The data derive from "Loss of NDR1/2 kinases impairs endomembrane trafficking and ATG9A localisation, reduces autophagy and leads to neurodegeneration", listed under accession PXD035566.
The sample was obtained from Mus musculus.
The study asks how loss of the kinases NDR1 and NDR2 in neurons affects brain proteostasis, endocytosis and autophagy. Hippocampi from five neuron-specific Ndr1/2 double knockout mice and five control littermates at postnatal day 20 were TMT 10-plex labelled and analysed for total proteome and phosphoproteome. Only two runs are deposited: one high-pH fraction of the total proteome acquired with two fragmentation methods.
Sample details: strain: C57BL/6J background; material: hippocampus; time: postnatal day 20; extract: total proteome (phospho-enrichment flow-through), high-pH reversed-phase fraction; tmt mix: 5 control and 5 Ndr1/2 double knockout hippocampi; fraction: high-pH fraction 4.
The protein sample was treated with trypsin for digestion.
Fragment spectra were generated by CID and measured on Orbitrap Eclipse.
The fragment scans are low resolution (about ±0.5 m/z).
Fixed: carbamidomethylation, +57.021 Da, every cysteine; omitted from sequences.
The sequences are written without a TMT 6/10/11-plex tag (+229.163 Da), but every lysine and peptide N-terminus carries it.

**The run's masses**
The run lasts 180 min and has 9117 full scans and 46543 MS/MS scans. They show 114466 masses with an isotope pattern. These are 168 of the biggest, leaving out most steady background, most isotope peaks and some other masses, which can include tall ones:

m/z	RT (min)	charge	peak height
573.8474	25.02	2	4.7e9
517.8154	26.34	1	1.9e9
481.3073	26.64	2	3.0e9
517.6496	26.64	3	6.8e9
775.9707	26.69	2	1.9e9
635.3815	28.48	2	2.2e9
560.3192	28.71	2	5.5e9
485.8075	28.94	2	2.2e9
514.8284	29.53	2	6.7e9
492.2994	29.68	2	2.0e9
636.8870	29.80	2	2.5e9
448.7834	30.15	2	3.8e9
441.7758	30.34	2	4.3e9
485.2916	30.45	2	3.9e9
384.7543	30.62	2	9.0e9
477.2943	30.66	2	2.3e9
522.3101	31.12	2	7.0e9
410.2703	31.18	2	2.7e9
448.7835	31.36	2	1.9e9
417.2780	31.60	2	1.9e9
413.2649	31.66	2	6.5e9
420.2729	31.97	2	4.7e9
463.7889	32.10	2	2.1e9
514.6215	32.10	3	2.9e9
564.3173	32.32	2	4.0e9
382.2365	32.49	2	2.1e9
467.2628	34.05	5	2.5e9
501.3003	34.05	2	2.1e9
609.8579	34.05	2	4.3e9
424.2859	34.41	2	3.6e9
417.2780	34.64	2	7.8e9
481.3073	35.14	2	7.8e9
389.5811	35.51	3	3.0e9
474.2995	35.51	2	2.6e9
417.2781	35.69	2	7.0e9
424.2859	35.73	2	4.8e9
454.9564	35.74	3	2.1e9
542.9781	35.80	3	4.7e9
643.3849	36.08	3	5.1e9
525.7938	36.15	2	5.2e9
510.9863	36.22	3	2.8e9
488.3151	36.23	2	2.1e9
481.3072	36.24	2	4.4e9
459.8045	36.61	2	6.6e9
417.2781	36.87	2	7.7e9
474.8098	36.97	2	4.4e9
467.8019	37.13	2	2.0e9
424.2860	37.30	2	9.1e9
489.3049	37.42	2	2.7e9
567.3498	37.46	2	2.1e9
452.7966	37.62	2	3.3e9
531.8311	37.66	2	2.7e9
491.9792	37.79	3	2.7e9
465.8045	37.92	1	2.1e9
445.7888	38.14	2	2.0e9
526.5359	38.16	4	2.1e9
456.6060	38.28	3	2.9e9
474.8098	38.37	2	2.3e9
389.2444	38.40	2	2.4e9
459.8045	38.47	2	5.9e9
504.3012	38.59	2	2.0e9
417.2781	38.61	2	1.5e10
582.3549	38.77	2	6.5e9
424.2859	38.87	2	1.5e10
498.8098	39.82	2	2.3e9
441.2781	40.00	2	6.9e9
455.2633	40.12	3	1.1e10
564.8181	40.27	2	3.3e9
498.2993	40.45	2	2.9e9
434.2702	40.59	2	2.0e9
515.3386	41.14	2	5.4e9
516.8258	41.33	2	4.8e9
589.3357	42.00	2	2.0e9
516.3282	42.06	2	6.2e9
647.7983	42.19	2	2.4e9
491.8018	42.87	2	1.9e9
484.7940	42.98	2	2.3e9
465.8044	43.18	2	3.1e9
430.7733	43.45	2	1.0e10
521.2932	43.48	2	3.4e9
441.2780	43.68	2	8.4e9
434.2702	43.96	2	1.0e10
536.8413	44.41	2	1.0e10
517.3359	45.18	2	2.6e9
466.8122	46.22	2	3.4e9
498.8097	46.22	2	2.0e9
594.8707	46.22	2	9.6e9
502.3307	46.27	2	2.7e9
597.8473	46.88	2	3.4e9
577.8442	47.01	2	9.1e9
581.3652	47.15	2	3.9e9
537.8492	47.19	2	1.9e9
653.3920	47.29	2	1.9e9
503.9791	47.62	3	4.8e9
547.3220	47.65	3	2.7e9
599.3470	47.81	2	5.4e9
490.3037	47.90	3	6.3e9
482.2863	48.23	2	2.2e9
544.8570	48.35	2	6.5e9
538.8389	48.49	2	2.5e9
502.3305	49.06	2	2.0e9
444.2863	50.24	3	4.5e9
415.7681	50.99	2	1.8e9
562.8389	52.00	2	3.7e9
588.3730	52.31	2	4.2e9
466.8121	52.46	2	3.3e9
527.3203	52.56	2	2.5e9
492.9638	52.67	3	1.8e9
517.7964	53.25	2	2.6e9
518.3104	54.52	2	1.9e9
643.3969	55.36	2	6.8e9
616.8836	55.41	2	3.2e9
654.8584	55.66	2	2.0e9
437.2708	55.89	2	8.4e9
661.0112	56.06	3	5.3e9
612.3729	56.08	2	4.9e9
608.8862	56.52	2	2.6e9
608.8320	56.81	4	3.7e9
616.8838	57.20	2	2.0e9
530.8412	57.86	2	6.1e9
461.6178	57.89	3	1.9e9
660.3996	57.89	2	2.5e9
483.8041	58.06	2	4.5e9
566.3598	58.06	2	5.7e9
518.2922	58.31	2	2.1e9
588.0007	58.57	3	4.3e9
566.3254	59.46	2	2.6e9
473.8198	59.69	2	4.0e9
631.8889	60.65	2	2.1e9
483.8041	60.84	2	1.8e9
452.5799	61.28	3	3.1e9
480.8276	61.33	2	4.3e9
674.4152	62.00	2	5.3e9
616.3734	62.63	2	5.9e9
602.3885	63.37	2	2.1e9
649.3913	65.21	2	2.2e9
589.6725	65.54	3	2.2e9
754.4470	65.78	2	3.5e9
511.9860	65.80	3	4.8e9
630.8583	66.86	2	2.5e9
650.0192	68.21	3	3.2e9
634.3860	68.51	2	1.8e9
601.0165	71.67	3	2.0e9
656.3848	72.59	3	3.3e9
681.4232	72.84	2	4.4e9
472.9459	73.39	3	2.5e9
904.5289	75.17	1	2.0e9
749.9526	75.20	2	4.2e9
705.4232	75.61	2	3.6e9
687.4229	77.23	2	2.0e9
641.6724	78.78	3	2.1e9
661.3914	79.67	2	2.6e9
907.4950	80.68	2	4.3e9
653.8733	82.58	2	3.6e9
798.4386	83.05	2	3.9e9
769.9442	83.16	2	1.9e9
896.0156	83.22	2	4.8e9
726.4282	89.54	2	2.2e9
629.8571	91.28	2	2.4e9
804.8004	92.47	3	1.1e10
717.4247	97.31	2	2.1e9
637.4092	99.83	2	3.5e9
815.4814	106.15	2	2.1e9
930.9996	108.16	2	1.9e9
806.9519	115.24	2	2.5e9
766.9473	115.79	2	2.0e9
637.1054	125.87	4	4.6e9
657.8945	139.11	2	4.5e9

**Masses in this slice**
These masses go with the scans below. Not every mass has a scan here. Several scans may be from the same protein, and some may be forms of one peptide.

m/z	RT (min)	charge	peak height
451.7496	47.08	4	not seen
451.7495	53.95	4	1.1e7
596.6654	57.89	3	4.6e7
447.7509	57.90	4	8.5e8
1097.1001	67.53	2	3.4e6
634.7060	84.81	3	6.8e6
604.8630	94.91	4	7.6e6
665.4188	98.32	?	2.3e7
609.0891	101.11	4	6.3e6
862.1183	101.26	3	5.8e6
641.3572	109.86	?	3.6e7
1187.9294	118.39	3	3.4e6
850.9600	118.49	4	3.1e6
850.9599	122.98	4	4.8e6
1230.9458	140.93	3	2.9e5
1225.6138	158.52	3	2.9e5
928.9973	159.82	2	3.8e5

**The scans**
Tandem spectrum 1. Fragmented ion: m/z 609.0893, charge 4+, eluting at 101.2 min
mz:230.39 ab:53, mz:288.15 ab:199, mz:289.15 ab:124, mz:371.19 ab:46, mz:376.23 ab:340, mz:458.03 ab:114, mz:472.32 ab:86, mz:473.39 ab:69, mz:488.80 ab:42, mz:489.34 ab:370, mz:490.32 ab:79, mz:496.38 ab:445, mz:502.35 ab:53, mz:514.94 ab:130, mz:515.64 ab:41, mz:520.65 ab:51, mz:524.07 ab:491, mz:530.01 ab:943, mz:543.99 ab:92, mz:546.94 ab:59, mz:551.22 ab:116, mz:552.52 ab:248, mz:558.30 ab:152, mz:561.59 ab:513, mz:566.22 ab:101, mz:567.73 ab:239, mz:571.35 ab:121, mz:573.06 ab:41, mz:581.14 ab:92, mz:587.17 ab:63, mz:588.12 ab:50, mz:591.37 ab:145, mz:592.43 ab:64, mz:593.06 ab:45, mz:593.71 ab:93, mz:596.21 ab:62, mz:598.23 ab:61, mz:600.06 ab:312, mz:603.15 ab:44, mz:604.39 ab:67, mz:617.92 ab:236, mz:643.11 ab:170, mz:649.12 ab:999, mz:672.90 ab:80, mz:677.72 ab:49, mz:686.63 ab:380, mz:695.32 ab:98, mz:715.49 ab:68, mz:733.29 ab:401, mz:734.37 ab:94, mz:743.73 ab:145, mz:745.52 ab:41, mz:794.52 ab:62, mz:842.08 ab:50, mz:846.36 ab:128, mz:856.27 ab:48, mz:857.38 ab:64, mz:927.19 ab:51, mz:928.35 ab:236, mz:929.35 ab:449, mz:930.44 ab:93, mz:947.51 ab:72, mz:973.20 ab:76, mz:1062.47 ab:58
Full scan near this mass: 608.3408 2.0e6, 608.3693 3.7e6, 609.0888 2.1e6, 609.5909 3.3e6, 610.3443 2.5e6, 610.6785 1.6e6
Assignments:
649.12,b15+++
530.01,b12+++
561.59,b8++
496.38,b11+++
733.29,y4
686.63,b10++ or b16+++
489.34,y2
376.23,y1
600.06,y8++
552.52,b8-H2O++
567.73,b13+++
617.92,b9++
743.73,b11++
846.36,y5
571.35,b3-NH3
458.03,b10+++
734.37,y4 isotope
472.32,y2-NH3
490.32,y2 isotope
973.20,b15++
947.51,y6
604.39,y3
794.52,b12++
1062.47,y7
Best candidate: DRSGSLLYLHDTLEDIK
Reliability: almost certain, 99%
Source protein: Deubiquitinating protein VCPIP1 (Vcpip1, Q8CDG3)

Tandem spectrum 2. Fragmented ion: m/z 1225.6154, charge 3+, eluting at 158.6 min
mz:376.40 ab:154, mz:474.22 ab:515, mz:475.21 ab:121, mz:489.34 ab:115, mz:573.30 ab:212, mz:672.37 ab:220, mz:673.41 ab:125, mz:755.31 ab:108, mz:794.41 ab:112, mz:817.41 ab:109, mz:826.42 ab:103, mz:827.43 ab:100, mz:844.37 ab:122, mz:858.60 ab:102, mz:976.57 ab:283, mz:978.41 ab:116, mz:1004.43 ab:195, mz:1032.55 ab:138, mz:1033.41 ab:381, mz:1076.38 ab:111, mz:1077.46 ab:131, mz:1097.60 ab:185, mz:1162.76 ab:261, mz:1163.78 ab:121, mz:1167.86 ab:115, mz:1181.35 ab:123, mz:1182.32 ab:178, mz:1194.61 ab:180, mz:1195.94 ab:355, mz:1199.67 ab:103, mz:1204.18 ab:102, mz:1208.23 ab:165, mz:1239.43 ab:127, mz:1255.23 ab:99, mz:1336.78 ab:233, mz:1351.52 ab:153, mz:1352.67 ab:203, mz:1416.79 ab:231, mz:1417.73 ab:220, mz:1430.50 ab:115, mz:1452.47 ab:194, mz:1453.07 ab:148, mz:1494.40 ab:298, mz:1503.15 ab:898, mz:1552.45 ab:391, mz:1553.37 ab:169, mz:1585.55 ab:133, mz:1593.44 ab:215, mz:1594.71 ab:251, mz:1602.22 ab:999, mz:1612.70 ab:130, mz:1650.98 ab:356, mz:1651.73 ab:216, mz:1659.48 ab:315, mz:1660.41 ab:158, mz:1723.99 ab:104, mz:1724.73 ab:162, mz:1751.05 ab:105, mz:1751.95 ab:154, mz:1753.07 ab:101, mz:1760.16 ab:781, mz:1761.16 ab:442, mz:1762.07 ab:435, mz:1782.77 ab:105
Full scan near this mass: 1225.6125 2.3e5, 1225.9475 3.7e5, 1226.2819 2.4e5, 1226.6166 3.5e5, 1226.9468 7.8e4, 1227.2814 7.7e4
Assignments:
474.22,b2
1162.76,y17++
672.37,b4
573.30,b3
1004.43,b7
1724.73,b13
376.40,y1
1351.52,b10
1032.55,y15++
673.41,b4 isotope
844.37,b6
475.21,b2 isotope
489.34,y2
1076.38,b17++
817.41,y5
755.31,b5-H2O
826.42,b6-H2O
Best candidate: EDVVTACYALMELGIQECTRCEQSLLK
Reliability: almost certain, 99%
Source protein: Neurochondrin (Ncdn, Q9Z0E0)

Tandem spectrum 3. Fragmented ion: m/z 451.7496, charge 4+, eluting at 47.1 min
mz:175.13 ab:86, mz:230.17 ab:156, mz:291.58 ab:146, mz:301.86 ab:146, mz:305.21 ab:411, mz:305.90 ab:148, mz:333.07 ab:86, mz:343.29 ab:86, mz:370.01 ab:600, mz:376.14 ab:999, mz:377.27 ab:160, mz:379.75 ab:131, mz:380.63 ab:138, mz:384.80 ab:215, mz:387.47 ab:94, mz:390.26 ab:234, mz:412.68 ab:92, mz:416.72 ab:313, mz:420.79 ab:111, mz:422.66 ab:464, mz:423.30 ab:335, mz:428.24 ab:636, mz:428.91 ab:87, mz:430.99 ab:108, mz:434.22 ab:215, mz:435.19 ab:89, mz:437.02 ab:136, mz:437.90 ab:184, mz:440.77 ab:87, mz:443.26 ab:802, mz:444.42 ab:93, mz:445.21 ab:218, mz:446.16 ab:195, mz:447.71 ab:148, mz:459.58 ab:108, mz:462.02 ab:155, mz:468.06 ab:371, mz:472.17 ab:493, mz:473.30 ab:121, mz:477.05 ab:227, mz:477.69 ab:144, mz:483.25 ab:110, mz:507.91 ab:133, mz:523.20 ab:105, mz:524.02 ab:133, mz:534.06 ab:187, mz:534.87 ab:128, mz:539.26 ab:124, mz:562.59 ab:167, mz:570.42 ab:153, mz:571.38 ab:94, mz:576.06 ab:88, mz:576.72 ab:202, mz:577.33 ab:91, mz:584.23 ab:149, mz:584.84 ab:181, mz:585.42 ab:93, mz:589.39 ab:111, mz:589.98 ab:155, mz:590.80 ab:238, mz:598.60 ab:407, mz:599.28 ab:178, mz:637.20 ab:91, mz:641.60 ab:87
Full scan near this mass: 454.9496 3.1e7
Assignments:
376.14,y1
428.24,b8+++
370.01,b4++
472.17,b2
305.21,b3++
598.60,y7++
534.06,y6++
377.27,y1 isotope
507.91,b6++
473.30,b2 isotope
523.20,y2
641.60,b8++
343.29,b1
Best candidate: LEHEYIH(ox)NFK
Reliability: more likely than not, 75%
Competing matches: LEH(ox)EYIHNFK, less likely, 5%
Positional isomers that this scan does not fully resolve.
Source protein: Microtubule-associated protein RP/EB family member 3 (Mapre3, Q6PER3) (or a close relative), if the peptide is right

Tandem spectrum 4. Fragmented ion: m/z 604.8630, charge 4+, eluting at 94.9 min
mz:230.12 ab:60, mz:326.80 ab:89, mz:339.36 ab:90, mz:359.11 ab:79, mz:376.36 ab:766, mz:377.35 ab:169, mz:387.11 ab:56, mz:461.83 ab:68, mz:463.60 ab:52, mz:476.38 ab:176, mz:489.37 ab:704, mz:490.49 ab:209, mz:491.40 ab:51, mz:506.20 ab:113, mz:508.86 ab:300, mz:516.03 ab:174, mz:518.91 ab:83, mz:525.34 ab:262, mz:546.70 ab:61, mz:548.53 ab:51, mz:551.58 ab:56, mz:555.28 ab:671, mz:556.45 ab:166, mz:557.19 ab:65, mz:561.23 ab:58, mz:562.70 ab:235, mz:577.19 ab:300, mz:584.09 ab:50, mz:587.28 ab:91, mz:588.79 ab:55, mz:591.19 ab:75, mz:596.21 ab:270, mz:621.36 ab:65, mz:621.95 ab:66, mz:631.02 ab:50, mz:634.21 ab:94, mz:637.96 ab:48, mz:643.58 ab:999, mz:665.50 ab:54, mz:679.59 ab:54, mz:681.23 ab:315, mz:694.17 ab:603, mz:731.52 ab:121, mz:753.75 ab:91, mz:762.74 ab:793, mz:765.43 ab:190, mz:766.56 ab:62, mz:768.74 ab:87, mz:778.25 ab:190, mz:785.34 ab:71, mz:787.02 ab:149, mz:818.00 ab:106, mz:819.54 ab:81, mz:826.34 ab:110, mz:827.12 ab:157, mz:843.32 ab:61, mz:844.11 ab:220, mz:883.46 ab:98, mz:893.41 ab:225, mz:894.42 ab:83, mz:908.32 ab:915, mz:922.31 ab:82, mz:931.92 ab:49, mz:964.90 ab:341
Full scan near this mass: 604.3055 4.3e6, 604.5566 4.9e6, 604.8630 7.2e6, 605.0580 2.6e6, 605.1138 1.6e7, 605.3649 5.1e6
Assignments:
643.58,b15+++
908.32,b14++
762.74,y11++
376.36,y1
489.37,y2
555.28,b3
694.17,y10++
964.90,b15++
681.23,b16+++
508.86,y11+++
893.41,b6
490.49,y2 isotope
765.43,b5
516.03,b7++
377.35,y1 isotope
556.45,b3 isotope
787.02,b12++
731.52,y4
883.46,y13++
894.42,b6 isotope
766.56,b5 isotope
665.50,y9++
Best candidate: EPVPLQHGDRITIEILK
Reliability: almost certain, 99%
Source protein: Deubiquitinating protein VCPIP1 (Vcpip1, Q8CDG3)

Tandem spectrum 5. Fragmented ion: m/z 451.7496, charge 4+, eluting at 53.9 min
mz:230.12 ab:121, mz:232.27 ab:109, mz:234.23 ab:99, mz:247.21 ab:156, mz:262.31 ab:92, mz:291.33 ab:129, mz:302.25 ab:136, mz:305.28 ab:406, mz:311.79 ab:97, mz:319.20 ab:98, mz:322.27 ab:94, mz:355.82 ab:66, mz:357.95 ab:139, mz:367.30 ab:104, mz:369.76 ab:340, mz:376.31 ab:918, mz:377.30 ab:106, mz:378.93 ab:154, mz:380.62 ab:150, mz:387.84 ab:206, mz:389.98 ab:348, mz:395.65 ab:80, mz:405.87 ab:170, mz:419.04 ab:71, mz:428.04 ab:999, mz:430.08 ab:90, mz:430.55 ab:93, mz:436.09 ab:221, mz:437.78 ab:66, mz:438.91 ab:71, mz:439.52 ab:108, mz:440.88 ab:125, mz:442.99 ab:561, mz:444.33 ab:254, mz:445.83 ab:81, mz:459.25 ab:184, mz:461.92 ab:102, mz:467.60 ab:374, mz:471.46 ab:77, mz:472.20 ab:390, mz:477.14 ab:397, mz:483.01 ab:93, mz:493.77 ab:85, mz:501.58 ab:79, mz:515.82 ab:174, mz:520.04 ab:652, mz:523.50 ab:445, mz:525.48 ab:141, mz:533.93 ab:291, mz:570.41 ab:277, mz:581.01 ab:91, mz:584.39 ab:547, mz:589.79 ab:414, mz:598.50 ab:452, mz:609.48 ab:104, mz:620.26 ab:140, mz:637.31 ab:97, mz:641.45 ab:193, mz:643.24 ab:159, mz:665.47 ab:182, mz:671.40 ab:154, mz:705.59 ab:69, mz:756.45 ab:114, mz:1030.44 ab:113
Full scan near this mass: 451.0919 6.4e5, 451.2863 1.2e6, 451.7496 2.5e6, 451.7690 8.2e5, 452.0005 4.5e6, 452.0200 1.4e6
Assignments: -
Best candidate: unknown

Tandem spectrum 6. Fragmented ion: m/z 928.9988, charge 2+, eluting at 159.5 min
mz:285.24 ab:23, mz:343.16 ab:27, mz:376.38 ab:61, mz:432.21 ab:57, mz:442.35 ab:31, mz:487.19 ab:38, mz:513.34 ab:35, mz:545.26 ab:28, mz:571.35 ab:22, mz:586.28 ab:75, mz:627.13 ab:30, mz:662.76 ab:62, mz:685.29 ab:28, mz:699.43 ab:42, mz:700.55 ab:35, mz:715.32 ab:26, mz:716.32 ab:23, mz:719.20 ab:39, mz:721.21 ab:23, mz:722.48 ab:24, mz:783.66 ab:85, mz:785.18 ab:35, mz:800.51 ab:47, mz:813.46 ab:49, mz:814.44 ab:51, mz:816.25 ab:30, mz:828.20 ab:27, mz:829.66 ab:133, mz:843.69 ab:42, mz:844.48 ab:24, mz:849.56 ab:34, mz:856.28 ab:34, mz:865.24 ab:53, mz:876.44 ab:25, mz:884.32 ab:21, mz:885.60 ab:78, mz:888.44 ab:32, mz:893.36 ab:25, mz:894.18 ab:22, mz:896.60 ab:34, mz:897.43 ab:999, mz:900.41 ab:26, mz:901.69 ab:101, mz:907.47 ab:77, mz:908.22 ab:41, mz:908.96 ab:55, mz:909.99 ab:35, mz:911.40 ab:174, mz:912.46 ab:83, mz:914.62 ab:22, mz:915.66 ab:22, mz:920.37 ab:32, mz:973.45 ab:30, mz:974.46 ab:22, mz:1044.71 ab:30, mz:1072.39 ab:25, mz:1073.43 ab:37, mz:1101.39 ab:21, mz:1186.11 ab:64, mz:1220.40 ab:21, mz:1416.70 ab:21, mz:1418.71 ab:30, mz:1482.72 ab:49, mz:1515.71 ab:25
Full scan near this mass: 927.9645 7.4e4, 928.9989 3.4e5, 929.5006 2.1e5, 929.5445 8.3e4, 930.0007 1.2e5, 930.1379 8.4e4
Assignments:
376.38,y1
513.34,b3
442.35,b2
973.45,b7
343.16,b1
715.32,b5
974.46,b7 isotope
884.32,y5
Best candidate: LVAAMEEVFM(ox)DK
Reliability: highly likely, 90%
Source protein: Deubiquitinating protein VCPIP1 (Vcpip1, Q8CDG3)

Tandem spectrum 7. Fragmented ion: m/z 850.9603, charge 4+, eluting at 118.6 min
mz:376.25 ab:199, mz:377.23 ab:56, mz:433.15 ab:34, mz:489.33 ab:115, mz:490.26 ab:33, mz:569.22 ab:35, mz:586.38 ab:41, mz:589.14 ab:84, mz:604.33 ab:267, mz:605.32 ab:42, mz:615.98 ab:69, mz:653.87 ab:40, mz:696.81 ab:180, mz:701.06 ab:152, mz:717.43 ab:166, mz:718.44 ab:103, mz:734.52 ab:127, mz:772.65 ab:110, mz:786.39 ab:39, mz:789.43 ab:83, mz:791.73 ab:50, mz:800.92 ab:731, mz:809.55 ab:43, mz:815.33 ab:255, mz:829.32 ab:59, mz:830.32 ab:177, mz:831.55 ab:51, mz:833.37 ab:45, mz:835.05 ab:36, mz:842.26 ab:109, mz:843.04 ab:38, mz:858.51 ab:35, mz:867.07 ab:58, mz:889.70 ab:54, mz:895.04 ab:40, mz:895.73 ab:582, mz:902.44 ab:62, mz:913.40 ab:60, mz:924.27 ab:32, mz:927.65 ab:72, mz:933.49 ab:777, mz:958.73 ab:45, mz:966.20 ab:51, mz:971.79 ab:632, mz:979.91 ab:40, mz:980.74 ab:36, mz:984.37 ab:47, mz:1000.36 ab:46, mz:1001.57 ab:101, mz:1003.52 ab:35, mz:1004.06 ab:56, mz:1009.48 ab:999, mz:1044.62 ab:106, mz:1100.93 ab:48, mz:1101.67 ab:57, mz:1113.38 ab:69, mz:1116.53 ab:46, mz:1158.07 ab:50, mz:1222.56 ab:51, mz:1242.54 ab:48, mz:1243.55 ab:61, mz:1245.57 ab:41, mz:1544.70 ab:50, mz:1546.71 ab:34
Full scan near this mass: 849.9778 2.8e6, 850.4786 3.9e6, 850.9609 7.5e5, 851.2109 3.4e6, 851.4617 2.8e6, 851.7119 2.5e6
Assignments:
1009.48,b26+++
933.49,b24+++
971.79,b25+++
895.73,b23+++
604.33,y3
815.33,b21+++
376.25,y1
696.81,b18+++
717.43,y4
701.06,b12-H2O++
734.52,b19+++
489.33,y2
772.65,b20+++
1044.62,b18++
867.07,b15++
377.23,y1 isotope
1158.07,b20++
1100.93,b19++
958.73,y6
605.32,y3 isotope
586.38,y3-H2O
979.91,b17++
835.05,y12++
490.26,y2 isotope
Best candidate: NPPSARN(deam)GGHEADAQILELNQQLLDLK
Reliability: more likely than not, 65%
Competing matches: N(deam)PPSARNGGHEADAQILELNQQLLDLK, less likely, 20%; NPPSARNGGHEADAQ(deam)ILELNQQLLDLK, less likely, 10%
Positional isomers that this scan does not fully resolve.
Source protein: Microtubule-associated protein RP/EB family member 3 (Mapre3, Q6PER3)

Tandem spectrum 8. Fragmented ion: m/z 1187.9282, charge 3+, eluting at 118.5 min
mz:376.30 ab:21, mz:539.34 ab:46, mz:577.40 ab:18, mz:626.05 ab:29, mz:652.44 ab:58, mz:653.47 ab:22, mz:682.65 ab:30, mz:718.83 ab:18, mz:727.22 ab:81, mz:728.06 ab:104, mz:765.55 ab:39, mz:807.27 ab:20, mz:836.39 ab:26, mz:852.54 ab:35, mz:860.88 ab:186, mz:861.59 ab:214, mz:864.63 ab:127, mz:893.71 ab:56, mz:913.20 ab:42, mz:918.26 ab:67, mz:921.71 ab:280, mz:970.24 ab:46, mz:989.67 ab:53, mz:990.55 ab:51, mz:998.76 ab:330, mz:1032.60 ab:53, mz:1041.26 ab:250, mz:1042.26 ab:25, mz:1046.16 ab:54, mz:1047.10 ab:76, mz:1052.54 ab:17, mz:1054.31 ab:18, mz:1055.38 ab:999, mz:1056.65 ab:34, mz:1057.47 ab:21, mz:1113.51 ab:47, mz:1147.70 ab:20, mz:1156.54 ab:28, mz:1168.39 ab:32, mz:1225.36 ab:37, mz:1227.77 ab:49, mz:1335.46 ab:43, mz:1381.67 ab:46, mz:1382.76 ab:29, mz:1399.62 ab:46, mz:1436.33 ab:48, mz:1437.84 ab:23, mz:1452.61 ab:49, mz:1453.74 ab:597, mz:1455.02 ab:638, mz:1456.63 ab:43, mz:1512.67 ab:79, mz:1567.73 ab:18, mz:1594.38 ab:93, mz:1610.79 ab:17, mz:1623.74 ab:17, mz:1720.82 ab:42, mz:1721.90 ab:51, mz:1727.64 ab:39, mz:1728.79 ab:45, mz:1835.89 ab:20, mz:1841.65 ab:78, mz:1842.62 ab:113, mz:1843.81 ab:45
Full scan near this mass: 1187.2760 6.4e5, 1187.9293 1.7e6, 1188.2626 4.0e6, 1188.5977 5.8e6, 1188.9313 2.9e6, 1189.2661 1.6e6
Assignments:
1055.38,y16++ or b17++
1453.74,y10
998.76,b16++
921.71,b14++
860.88,y13++
864.63,b13++
727.22,b11++ or y10++
1841.65,b14
918.26,y14++
652.44,y3
893.71,y5
1721.90,y13 isotope
1452.61,b11
1227.77,y8
1113.51,y7
970.24,b15++
539.34,y2
1381.67,b10
1728.79,b13 isotope
1720.82,y13
765.55,y4
1727.64,b13
1225.36,b20++
1056.65,y6
1382.76,b10 isotope
836.39,b5
653.47,y3 isotope
376.30,y1
1057.47,y6 isotope
577.40,b3
1052.54,b7
Best candidate: LPHCVSEESLACDNPGLPENGYQILYK
Reliability: almost certain, 99%
Source protein: Seizure 6-like protein (Sez6l, Q6P1D5)

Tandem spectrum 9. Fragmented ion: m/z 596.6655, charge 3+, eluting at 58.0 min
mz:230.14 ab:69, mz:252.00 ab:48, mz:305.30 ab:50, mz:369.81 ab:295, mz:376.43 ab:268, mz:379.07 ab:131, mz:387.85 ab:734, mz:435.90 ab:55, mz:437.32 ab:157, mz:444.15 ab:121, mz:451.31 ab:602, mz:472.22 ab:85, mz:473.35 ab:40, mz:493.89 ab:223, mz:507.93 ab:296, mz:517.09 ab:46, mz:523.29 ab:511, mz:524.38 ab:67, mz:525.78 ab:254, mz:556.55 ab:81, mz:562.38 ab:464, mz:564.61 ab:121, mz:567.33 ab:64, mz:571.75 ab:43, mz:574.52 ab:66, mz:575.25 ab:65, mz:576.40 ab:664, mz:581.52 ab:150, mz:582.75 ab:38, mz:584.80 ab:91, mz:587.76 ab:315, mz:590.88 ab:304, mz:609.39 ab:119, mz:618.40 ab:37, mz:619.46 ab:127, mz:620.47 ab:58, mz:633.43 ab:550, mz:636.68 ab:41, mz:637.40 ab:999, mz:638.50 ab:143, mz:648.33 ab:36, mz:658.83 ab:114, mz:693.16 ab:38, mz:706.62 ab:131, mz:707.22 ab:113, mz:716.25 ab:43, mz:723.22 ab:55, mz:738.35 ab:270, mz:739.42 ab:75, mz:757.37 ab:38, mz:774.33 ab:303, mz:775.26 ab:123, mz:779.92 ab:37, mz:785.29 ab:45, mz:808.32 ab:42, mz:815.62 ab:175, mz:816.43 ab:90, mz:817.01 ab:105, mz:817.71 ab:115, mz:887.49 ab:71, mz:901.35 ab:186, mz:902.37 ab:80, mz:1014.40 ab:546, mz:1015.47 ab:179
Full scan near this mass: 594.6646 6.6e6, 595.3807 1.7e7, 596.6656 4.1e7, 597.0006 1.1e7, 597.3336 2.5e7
Assignments:
637.40,y3
387.85,y4++
576.40,b7++
451.31,b5++
633.43,b8++
1014.40,b6
523.29,y2
774.33,y4
507.93,b6++
369.81,b4++
738.35,b4
376.43,y1
525.78,y6++
901.35,b5
1015.47,b6 isotope
638.50,y3 isotope
706.62,b9++
775.26,y4 isotope
444.15,y5++ or a2
609.39,b3
658.83,y8++
472.22,b2
902.37,b5 isotope
739.42,b4 isotope
887.49,y5
524.38,y2 isotope
567.33,b7-H2O++
723.22,y9++
305.30,b3++
757.37,y4-NH3
Best candidate: LEHEYIHNFK
Reliability: almost certain, 99%
Source protein: Microtubule-associated protein RP/EB family member 3 (Mapre3, Q6PER3) (or a close relative)

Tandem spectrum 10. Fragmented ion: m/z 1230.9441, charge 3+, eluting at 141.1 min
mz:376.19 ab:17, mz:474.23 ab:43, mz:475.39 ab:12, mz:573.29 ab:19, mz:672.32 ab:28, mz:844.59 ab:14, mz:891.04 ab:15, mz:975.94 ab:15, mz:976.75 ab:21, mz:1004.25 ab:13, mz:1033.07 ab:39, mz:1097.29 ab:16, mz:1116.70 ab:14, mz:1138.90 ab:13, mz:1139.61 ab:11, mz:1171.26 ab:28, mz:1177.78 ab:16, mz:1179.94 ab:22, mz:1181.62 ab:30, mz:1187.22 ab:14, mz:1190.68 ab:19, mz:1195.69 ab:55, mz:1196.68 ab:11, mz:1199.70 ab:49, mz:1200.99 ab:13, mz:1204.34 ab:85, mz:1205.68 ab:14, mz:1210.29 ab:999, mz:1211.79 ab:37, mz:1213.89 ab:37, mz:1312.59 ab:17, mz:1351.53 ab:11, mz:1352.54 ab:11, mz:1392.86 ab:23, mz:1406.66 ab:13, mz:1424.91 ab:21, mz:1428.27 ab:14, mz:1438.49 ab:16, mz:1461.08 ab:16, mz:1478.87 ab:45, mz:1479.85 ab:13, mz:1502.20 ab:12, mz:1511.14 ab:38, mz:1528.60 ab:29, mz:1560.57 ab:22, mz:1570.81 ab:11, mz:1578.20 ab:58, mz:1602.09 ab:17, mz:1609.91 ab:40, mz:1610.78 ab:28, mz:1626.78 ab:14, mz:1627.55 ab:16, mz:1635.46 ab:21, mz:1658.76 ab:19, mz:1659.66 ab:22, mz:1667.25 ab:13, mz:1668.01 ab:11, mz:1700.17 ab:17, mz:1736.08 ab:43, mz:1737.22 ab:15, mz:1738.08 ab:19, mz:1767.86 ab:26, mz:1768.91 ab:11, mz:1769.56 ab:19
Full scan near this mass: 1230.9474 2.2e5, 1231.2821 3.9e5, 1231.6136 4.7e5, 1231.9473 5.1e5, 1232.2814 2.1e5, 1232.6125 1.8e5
Assignments:
474.23,b2
672.32,b4
475.39,b2 isotope
Best candidate: EDVVTACYALM(ox)ELGIQECTRCEQSLLK
Reliability: highly likely, 90%
Source protein: Neurochondrin (Ncdn, Q9Z0E0)

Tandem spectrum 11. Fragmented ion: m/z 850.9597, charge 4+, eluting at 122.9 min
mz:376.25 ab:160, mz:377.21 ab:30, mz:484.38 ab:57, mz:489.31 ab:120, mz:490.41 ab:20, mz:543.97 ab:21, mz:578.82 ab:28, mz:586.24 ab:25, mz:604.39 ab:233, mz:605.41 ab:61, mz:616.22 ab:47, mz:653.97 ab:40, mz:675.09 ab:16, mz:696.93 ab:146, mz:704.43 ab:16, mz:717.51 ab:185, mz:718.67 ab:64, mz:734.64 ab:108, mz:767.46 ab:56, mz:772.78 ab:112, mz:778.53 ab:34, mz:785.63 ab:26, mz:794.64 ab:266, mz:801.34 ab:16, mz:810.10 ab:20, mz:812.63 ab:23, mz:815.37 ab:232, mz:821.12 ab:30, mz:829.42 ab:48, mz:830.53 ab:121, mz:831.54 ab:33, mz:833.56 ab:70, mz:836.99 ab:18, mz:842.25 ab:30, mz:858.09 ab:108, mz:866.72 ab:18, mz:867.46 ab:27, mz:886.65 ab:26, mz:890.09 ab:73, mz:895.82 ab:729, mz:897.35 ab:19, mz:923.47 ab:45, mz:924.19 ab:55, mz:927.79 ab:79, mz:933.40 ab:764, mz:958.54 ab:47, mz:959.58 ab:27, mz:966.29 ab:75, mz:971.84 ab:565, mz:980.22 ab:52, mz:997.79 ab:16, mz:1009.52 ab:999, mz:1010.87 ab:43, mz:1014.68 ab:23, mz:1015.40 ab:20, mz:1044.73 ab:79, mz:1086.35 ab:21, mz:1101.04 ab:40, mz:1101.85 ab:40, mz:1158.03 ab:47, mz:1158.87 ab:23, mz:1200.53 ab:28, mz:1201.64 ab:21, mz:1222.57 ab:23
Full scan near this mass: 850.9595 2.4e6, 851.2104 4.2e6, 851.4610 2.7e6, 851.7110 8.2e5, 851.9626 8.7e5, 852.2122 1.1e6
Assignments:
1009.52,b26+++
933.40,b24+++
895.82,b23+++
971.84,b25+++
604.39,y3
815.37,b21+++
717.51,y4
376.25,y1
696.93,b18+++
830.53,y5
489.31,y2
772.78,b20+++
858.09,b15-H2O++ or b22+++
734.64,b19+++
718.67,y4 isotope
605.41,y3 isotope
767.46,b13++
958.54,y6
1158.03,b20++
923.47,b16++
1101.04,b19++
831.54,y5 isotope
377.21,y1 isotope
959.58,y6 isotope
490.41,y2 isotope
Best candidate: NPPSARN(deam)GGHEADAQILELNQQLLDLK
Reliability: more likely than not, 70%
Competing matches: N(deam)PPSARNGGHEADAQILELNQQLLDLK, less likely, 25%
Positional isomers that this scan does not fully resolve.
Source protein: Microtubule-associated protein RP/EB family member 3 (Mapre3, Q6PER3)

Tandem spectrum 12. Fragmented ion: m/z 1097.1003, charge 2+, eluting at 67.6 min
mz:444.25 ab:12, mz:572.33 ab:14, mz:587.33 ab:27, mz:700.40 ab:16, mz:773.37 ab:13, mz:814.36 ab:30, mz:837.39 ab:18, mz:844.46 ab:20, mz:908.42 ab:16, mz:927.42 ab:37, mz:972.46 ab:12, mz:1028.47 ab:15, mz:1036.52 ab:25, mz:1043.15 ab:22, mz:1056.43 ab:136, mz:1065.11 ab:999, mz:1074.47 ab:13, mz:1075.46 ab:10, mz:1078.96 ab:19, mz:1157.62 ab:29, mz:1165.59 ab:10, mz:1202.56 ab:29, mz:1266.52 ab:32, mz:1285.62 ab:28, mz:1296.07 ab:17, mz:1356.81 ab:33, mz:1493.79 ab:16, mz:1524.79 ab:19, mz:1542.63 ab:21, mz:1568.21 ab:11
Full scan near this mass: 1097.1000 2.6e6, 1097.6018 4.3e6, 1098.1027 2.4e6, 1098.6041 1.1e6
Assignments:
927.42,b6
1356.81,b10
1266.52,y9
814.36,b5
1157.62,b8
1285.62,b9
1036.52,y7
1542.63,b12
1524.79,b12-H2O
837.39,y5
700.40,b4
908.42,y6
1028.47,b7
572.33,b3
444.25,b2
Best candidate: TIQQNITEQASVM(ox)QK
Reliability: almost certain, 99%
Source protein: Deubiquitinating protein VCPIP1 (Vcpip1, Q8CDG3)

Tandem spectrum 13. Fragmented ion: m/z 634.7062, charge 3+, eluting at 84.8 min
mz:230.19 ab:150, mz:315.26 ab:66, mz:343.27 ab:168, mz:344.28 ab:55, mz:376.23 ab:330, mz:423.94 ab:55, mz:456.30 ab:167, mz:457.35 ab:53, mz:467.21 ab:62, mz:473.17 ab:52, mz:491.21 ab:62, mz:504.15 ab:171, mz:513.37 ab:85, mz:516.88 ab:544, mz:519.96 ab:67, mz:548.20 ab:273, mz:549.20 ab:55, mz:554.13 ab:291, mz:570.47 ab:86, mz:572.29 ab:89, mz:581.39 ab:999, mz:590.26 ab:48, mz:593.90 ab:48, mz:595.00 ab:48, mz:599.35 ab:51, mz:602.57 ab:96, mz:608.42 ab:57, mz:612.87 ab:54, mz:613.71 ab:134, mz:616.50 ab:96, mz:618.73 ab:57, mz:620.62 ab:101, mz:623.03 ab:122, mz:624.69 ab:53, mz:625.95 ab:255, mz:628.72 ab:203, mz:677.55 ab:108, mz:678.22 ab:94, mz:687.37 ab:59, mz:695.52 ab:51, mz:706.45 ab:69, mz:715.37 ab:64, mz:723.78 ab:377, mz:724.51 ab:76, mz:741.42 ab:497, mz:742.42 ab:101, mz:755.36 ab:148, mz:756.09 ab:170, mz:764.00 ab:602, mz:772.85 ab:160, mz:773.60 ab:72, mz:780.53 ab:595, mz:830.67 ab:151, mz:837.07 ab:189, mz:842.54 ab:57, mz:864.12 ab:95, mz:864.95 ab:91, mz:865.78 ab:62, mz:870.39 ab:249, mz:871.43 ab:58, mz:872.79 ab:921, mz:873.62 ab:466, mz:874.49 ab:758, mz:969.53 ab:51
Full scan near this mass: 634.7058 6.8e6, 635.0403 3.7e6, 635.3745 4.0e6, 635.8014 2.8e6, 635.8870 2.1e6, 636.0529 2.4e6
Assignments:
581.39,y9++
764.00,b13++
780.53,y13++
516.88,y8++
741.42,b5
723.78,y12++
376.23,y1
548.20,y3
870.39,b6
628.72,prec-H2O+++
343.27,b1
456.30,b2
742.42,b5 isotope
678.22,b11++
572.29,y9-H2O++
513.37,b3
706.45,b12++
315.26,a1
491.21,y2
467.21,y7++
871.43,b6 isotope
608.42,b4-H2O
423.94,y6++
549.20,y3 isotope
457.35,b2 isotope
473.17,y2-H2O
969.53,b7
695.52,y11++
Best candidate: LIGIDEVSAARGDK
Reliability: almost certain, 99%
Source protein: Disabled homolog 1 (Dab1, P97318)

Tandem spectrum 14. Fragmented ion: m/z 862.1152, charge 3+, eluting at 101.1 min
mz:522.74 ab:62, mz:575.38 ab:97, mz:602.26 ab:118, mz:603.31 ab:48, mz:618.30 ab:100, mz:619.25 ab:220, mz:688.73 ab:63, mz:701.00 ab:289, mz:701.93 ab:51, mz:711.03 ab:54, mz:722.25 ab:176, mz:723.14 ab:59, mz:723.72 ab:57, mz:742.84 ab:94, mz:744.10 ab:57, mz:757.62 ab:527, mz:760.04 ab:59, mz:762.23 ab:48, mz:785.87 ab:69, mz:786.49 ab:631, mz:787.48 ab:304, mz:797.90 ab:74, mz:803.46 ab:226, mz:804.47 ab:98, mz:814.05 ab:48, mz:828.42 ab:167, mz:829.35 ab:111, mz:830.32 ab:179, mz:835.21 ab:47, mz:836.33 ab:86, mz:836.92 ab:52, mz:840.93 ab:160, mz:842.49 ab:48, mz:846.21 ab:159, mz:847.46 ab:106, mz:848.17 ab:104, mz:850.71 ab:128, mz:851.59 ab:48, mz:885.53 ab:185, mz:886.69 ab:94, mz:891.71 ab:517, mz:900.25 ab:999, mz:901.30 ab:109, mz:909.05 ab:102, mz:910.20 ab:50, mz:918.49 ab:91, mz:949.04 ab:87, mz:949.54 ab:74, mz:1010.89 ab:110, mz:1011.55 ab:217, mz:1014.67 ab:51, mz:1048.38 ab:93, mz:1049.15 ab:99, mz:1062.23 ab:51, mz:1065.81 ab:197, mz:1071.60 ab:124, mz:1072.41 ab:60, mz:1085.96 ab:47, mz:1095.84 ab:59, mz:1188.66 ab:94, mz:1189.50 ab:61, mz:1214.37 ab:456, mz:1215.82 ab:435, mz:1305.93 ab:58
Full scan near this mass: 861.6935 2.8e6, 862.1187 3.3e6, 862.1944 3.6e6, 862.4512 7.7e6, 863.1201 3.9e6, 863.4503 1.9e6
Assignments:
786.49,b5-NH3
891.71,y15++
787.48,b5-NH3 isotope
803.46,b5
1065.81,y7
847.46,y5
848.17,y14++
804.47,b5 isotope
575.38,b3
918.49,y6
949.04,y16++
711.03,b12++
Best candidate: ANCIDSTASAEAVFASEVRK
Reliability: almost certain, 99%
Source protein: RNA 2'-O-methyltransferase FBLL1 (Fbll1, Q80WS3)

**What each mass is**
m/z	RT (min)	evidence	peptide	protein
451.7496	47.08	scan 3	LEHEYIH(ox)NFK (uncertain)	Mapre3 (or a close relative), if the peptide is right
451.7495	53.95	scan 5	unassigned	-
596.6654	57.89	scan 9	LEHEYIHNFK	Mapre3 (or a close relative)
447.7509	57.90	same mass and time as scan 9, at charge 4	LEHEYIHNFK	Mapre3 (or a close relative)
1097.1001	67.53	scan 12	TIQQNITEQASVM(ox)QK	Vcpip1
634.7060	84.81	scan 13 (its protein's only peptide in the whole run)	LIGIDEVSAARGDK	Dab1 (rests on one peptide)
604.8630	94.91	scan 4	EPVPLQHGDRITIEILK	Vcpip1
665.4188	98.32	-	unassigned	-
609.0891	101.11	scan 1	DRSGSLLYLHDTLEDIK	Vcpip1
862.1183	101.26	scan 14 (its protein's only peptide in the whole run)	ANCIDSTASAEAVFASEVRK	Fbll1 (rests on one peptide)
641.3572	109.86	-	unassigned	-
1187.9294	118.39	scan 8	LPHCVSEESLACDNPGLPENGYQILYK	Sez6l
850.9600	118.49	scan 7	NPPSARN(deam)GGHEADAQILELNQQLLDLK (site uncertain)	Mapre3
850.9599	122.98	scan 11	NPPSARN(deam)GGHEADAQILELNQQLLDLK (site uncertain)	Mapre3
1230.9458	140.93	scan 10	EDVVTACYALM(ox)ELGIQECTRCEQSLLK	Ncdn
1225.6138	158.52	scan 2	EDVVTACYALMELGIQECTRCEQSLLK	Ncdn
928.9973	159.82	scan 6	LVAAMEEVFM(ox)DK	Vcpip1

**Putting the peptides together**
- Scans 1, 4, 6 and 12: 4 peptides of Deubiquitinating protein VCPIP1 (Vcpip1, Q8CDG3). These scans cover residues 182-198, 412-423, 714-728 and 835-851 of its 1220 residues.
- Scans 7, 9 and 11: 2 peptides of Microtubule-associated protein RP/EB family member 3 (Mapre3, Q6PER3). These scans cover residues 67-76 and 187-213 of its 281 residues. 1 of the peptides could also come from a close relative. Scan 3 may belong here too.